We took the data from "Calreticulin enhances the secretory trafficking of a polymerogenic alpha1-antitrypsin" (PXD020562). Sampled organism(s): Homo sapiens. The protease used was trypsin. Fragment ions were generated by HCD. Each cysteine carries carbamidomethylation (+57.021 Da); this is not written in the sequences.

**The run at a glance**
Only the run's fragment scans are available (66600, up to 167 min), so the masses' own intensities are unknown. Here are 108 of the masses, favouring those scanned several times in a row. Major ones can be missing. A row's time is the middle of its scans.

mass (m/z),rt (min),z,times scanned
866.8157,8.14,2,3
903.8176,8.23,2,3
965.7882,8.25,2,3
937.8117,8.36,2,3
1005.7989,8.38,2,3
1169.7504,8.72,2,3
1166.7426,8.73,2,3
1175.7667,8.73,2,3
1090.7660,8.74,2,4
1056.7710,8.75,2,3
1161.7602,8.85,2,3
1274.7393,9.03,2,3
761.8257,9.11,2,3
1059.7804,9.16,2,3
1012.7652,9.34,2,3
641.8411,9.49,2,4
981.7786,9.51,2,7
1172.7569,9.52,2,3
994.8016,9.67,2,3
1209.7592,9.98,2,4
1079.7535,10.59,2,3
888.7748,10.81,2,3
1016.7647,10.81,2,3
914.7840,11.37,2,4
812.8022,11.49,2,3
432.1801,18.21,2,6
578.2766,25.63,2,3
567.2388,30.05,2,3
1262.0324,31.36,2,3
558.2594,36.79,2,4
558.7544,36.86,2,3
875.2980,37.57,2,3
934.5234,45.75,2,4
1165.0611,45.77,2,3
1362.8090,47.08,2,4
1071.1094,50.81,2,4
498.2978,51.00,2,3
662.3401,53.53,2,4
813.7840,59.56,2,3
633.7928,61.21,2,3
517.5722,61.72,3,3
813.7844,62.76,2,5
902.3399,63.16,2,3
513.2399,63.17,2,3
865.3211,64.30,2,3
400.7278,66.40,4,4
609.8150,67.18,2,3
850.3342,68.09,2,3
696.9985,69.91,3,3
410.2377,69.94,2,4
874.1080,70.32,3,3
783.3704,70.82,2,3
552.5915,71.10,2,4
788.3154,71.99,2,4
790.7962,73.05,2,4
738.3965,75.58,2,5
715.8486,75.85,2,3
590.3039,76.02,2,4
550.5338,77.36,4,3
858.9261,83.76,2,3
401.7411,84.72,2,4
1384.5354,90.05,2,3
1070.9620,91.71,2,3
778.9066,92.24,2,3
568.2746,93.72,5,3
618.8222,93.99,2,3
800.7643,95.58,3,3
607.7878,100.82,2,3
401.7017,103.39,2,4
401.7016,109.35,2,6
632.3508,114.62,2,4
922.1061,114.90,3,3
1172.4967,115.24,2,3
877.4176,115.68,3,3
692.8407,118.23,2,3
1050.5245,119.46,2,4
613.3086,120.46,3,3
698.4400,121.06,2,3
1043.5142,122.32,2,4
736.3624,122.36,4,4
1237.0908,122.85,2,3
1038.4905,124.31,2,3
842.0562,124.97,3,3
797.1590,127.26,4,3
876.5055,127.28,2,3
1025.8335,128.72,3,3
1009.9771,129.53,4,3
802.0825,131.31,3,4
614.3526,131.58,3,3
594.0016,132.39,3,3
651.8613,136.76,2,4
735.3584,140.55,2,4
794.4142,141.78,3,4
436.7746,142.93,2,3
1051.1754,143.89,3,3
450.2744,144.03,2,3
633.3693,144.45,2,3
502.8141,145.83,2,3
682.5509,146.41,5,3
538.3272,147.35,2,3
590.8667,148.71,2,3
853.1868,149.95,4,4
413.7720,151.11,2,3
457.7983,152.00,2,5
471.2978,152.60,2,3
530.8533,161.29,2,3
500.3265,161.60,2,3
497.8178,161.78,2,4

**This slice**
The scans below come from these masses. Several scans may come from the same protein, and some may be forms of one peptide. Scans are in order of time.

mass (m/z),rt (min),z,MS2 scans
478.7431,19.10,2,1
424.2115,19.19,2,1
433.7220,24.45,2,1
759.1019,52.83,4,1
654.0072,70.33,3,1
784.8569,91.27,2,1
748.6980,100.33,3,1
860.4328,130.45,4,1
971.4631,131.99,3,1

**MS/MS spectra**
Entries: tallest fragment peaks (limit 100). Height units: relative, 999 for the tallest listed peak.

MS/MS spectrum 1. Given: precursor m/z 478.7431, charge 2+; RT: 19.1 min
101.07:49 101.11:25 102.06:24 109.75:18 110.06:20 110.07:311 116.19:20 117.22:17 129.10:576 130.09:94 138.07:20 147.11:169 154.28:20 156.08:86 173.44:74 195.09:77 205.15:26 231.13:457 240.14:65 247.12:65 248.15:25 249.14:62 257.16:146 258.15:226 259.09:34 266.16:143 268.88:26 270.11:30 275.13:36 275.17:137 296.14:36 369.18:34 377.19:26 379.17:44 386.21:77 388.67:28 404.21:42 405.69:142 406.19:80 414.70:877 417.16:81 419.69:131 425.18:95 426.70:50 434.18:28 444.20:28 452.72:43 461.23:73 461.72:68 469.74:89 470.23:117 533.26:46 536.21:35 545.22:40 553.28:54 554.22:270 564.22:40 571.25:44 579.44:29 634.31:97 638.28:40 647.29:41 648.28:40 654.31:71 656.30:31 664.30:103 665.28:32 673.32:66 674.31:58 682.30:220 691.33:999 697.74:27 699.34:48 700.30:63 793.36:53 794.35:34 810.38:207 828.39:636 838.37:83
Peak assignments: 691.33 = y6, 414.70 = y7^2+, 828.39 = y7, 129.10 = y1-18, 110.07 = immonium H, 258.15 = y2-17, 810.38 = b7, 147.11 = y1, 257.16 = y2-18, 266.16 = b2, 405.69 = b7^2+, 275.17 = y2, 470.23 = p-17^2+, 634.31 = y5, 425.18 = internal-HGTE, 130.09 = y1-17, 469.74 = p-18^2+, 417.16 = internal-GTEE, 386.21 = y3-18, 195.09 = internal-HG, 673.32 = y6-18, 249.14 = b2-17, 674.31 = y6-17, 553.28 = b5, 793.36 = b7-17, 101.07 = immonium Q, 533.26 = y4, 404.21 = y3, 296.14 = internal-HGT, 259.09 = internal-EE, 248.15 = b2-18, 101.11 = a1, 102.06 = immonium E
Best candidate: KHGTEEQK (0.99)

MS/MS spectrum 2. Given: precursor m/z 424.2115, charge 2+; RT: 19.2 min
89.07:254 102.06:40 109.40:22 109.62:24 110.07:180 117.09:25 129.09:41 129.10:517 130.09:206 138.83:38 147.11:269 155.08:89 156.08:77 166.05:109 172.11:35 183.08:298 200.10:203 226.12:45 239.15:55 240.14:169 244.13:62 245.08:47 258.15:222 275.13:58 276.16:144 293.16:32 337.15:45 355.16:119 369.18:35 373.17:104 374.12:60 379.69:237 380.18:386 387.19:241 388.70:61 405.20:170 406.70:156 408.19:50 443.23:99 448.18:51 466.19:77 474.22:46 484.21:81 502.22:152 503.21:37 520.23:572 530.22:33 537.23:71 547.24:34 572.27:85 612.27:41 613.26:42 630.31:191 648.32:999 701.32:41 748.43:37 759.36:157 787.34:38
Peak assignments: 648.32 = y5, 520.23 = y4, 129.10 = y1-18, 380.18 = y6-17^2+, 183.08 = b2-17, 147.11 = y1, 387.19 = y3-18, 379.69 = y6-18^2+, 258.15 = y2-18, 130.09 = y1-17, 200.10 = b2, 630.31 = y5-18, 405.20 = y3, 759.36 = y6-17, 502.22 = y4-18, 276.16 = y2, 355.16 = internal-KDE-18, 373.17 = internal-KDE, 443.23 = b4, 572.27 = b5, 244.13 = internal-KD, 388.70 = y6^2+, 374.12 = internal-DEE, 245.08 = internal-DE, 701.32 = b6, 102.06 = immonium E, 503.21 = y4-17, 172.11 = a2
Best candidate: AQKDEEK (0.99)

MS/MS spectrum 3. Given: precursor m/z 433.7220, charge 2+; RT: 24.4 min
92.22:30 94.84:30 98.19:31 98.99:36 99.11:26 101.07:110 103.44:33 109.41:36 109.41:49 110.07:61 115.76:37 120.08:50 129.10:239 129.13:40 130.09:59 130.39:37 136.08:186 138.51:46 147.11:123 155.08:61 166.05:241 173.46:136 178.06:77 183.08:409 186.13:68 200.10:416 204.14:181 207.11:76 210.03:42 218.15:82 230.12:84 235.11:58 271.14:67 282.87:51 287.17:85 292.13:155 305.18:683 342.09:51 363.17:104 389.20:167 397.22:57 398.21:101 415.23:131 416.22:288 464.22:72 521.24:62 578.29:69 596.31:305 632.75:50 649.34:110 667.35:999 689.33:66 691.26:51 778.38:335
Peak assignments: 667.35 = y6, 305.18 = y3, 200.10 = b2, 183.08 = b2-17, 778.38 = y7-17, 596.31 = y5, 416.22 = y4-17, 129.10 = y1-18, 136.08 = immonium Y, 204.14 = y2, 389.20 = y7-18^2+, 292.13 = internal-YQ, 415.23 = y4-18, 147.11 = y1, 101.07 = immonium Q, 649.34 = y6-18, 363.17 = internal-QAY, 398.21 = y7^2+, 287.17 = y3-18, 230.12 = internal-QT, 207.11 = internal-AY-28, 464.22 = internal-AYQT, 578.29 = y5-18, 186.13 = y2-18, 271.14 = b3, 130.09 = y1-17, 235.11 = internal-AY
Best candidate: AQAYQTGK (0.99)

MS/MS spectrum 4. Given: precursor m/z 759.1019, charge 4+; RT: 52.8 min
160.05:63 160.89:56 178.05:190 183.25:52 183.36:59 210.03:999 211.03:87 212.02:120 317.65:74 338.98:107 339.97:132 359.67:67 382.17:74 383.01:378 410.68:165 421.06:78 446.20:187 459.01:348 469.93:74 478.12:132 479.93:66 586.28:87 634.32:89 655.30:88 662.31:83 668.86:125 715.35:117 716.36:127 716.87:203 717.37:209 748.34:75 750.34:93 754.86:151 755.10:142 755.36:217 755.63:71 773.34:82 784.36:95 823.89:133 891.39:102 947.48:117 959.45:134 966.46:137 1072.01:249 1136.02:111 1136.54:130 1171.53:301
Peak assignments: 1171.53 = y11, 1072.01 = y20^2+, 755.36 = y14^2+ M+1, 446.20 = b9^2+, 410.68 = b8^2+, 754.86 = y14^2+, 959.45 = y9, 1136.02 = y22^2+, 891.39 = b9, 586.28 = y11^2+, 773.34 = y7, 382.17 = b7^2+
Best candidate: HGAVCHTGAPDATLHTVHPDSVSSSYSSR (0.90)

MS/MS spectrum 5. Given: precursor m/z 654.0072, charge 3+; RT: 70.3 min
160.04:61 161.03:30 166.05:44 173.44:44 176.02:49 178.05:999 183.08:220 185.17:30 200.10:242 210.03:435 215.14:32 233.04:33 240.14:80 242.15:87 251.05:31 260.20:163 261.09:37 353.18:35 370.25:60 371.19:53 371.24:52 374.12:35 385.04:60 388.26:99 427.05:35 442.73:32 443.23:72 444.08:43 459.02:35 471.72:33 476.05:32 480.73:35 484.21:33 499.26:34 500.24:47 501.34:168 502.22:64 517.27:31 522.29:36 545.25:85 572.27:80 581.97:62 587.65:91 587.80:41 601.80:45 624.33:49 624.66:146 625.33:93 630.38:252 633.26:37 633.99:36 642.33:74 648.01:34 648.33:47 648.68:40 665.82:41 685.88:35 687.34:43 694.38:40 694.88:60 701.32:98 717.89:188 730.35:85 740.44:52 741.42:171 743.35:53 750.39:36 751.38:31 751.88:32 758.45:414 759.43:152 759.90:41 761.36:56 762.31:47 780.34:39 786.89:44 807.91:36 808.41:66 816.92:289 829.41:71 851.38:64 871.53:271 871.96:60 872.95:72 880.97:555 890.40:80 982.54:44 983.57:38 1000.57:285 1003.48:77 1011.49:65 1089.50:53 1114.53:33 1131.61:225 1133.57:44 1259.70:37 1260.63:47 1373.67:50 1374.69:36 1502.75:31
Compared with scan 2, this peptide measures about 1112.59 Da heavier. The peaks in common include that scan's b2, b4, b5 and b6.
Peak assignments: 880.97 = y14^2+, 758.45 = y6, 816.92 = y13^2+, 1000.57 = y8, 871.53 = y7, 630.38 = y5, 200.10 = b2, 1131.61 = y9, 183.08 = b2-17, 741.42 = y6-17, 501.34 = y4, 260.20 = y2, 388.26 = y3, 701.32 = b6, 587.65 = y14^3+, 242.15 = internal-IQ, 730.35 = b12^2+, 545.25 = b9^2+, 572.27 = b5, 443.23 = b4, 829.41 = b7, 808.41 = y13-17^2+, 871.96 = y14-18^2+, 370.25 = y3-18, 694.88 = y11^2+, 371.19 = internal-EIQ, 1089.50 = b9, 740.44 = y6-18, 371.24 = y3-17, 500.24 = internal-EIQE, 601.80 = b10^2+, 786.89 = b13^2+, 665.82 = b11^2+, 261.09 = internal-ME, 807.91 = y13-18^2+, 750.39 = y12-18^2+, 374.12 = internal-DEE, 480.73 = b8^2+, 685.88 = y11-18^2+, 353.18 = internal-EIQ-18, 648.01 = p-18^3+, 499.26 = internal-QEIQ, 471.72 = b8-18^2+
Best candidate: AQKDEEKMEIQEIQLK (0.99)

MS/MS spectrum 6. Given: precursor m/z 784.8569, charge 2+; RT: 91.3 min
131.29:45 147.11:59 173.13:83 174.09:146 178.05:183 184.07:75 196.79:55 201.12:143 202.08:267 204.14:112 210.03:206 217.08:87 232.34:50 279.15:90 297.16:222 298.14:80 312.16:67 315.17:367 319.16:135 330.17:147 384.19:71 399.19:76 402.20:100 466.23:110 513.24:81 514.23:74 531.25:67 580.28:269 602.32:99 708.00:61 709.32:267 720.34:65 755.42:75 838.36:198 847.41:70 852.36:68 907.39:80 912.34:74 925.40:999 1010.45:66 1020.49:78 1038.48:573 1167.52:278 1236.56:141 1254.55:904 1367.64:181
Peak assignments: 925.40 = y8, 1254.55 = y11, 1038.48 = y9, 315.17 = b3, 1167.52 = y10, 580.28 = y5, 709.32 = y6, 202.08 = b2, 297.16 = b3-18, 838.36 = y7, 1367.64 = y12, 330.17 = internal-LSE, 174.09 = a2, 201.12 = internal-SL, 1236.56 = y11-18, 319.16 = y3, 204.14 = y2, 466.23 = y4, 402.20 = b4, 217.08 = internal-SE, 173.13 = internal-SL-28, 513.24 = b5-18, 907.39 = y8-18, 298.14 = b3-17, 184.07 = b2-18, 384.19 = b4-18, 312.16 = internal-LSE-18, 531.25 = b5, 147.11 = y1
Best candidate: NSLSELSEENFDGK (0.99)

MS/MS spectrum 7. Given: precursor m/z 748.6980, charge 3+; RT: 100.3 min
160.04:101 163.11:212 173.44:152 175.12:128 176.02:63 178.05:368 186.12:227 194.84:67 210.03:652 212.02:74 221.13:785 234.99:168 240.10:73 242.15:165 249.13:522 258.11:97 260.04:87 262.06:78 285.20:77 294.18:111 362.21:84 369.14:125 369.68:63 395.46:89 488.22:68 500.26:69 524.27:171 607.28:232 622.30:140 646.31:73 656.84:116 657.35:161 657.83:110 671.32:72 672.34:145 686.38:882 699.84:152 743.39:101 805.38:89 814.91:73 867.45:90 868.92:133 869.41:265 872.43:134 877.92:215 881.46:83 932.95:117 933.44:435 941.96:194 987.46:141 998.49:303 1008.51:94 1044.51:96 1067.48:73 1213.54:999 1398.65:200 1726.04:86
Peak assignments: 1213.54 = y11, 221.13 = y3^2+, 249.13 = b2, 933.44 = y17-17^2+, 998.49 = y18^2+, 869.41 = y16-17^2+, 607.28 = y11^2+, 186.12 = internal-GK, 877.92 = y16^2+, 1398.65 = y13, 941.96 = y17^2+, 242.15 = internal-IQ, 699.84 = y13^2+, 672.34 = y6, 987.46 = y9, 872.43 = y8, 868.92 = y16-18^2+, 932.95 = y17-18^2+, 294.18 = y2, 743.39 = y7, 258.11 = internal-QE, 805.38 = y15-17^2+, 362.21 = b3, 240.10 = internal-QE-18, 671.32 = y12^2+
Best candidate: TFIQQEVGKPEDEASGSFFK (0.99)

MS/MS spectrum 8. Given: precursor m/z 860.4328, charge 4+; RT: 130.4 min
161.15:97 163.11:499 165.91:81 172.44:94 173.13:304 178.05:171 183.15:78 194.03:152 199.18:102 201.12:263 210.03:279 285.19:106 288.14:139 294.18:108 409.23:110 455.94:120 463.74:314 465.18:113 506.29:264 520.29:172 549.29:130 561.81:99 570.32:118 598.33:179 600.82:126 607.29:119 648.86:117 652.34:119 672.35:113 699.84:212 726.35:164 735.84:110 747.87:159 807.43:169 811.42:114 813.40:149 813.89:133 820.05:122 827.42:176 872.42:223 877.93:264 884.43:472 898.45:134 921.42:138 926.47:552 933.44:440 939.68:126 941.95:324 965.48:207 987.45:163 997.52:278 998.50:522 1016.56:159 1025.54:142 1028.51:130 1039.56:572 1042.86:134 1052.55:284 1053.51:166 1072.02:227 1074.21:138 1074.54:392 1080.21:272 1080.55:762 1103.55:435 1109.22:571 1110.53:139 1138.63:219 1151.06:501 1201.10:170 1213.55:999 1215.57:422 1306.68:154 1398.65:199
Against scan 7, the neutral mass is about 1194.63 Da heavier. The peaks in common include scan 7's y9, y11, y11^2+, y13, y13^2+, y16^2+, y17^2+ and y18^2+.
Peak assignments: 1213.55 = y11, 1080.55 = y30^3+ M+1, 1039.56 = b10, 1109.22 = y31^3+, 926.47 = b9, 998.50 = y18^2+, 1151.06 = y21^2+, 933.44 = y17-17^2+, 941.95 = y17^2+, 463.74 = b9^2+, 173.13 = a2, 1080.21 = y30^3+, 877.93 = y16^2+, 201.12 = b2, 1072.02 = y19^2+, 872.42 = y8, 1138.63 = b11, 699.84 = y13^2+, 1398.65 = y13, 598.33 = b12^2+, 520.29 = b10^2+, 726.35 = y7-17, 987.45 = y9, 813.89 = y15^2+, 607.29 = y11^2+, 652.34 = b7-17, 648.86 = b13^2+, 294.18 = y2, 285.19 = internal-VGK
Best candidate: LSGSARPQELVGTFIQQEVGKPEDEASGSFFK (0.99)

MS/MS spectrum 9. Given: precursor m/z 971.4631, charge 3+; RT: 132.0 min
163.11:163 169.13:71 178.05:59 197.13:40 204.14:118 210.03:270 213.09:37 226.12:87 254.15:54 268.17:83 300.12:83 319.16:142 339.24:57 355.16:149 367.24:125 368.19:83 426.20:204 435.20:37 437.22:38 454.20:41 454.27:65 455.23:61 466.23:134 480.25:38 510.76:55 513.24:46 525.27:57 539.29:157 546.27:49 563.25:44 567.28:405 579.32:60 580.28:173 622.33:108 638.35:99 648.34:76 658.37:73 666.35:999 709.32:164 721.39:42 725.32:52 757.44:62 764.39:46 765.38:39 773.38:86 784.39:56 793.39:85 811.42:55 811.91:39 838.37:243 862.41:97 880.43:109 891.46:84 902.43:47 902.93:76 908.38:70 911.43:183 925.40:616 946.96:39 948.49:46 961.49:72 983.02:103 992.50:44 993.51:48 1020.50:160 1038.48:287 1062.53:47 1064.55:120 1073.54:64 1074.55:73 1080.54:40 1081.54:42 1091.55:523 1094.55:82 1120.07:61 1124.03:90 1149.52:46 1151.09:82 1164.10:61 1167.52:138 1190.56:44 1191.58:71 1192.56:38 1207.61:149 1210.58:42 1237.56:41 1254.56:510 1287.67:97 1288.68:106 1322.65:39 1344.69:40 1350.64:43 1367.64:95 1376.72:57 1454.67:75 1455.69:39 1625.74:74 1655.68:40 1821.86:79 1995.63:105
Compared with scan 6, the neutral mass is about 1343.67 Da heavier. The peaks in common include that scan's y5, y6, y7, y8, y9, y10, y11 and y12.
Peak assignments: 666.35 = b7, 925.40 = y8, 1091.55 = b11, 1254.56 = y11, 567.28 = b6, 1038.48 = y9, 838.37 = y7, 426.20 = a5, 911.43 = y17^2+, 580.28 = y5, 709.32 = y6, 1020.50 = b10, 539.29 = a6, 355.16 = y6^2+, 319.16 = y3, 1167.52 = y10, 466.23 = y4, 367.24 = internal-PGIV, 204.14 = y2, 622.33 = internal-PQEAPV, 1288.68 = b13 M+1, 638.35 = a7, 1287.67 = b13, 1367.64 = y12, 1124.03 = y21^2+, 226.12 = internal-PQ, 891.46 = b9, 368.19 = internal-PVGN, 268.17 = internal-PGI, 300.12 = b3, 1821.86 = y17, 648.34 = b7-18, 902.93 = y17-17^2+, 1454.67 = y13, 1625.74 = y15, 1074.55 = b11-18 M+1, 169.13 = internal-VP-28, 1073.54 = b11-18, 455.23 = internal-PVGNS, 579.32 = internal-PDPGIV, 254.15 = internal-PVG, 902.43 = y17-18^2+, 1149.52 = y10-18, 563.25 = y5-17, 454.20 = b5, 1344.69 = b14, 197.13 = internal-VP, 946.96 = y18^2+, 480.25 = internal-PDPGI, 213.09 = internal-PD
Best candidate: SPDPGIVPQEAPVGNSLSELSEENFDGK (0.99)

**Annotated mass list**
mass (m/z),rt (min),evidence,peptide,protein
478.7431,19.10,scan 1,KHGTEEQK,ACADSB
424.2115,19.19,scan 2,AQKDEEK,TPM1
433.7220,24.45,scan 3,AQAYQTGK,HSP90B1 (or a close relative)
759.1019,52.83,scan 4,HGAVCHTGAPDATLHTVHPDSVSSSYSSR,SEC16A
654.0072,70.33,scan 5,AQKDEEKMEIQEIQLK,TPM1
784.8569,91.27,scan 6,NSLSELSEENFDGK,SEC16A
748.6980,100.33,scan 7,TFIQQEVGKPEDEASGSFFK,SEC16A
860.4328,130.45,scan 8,LSGSARPQELVGTFIQQEVGKPEDEASGSFFK,SEC16A
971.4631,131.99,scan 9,SPDPGIVPQEAPVGNSLSELSEENFDGK,SEC16A

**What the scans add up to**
- Scans 2 and 5: 2 peptides of Tropomyosin alpha-1 chain (TPM1, P09493). These scans cover residues 134-149 of its 284 residues.
- Scans 4, 6, 7, 8 and 9: 5 peptides of Protein transport protein Sec16A (SEC16A, O15027). These scans cover residues 500-528, 533-564 and 2022-2049 of its 2357 residues.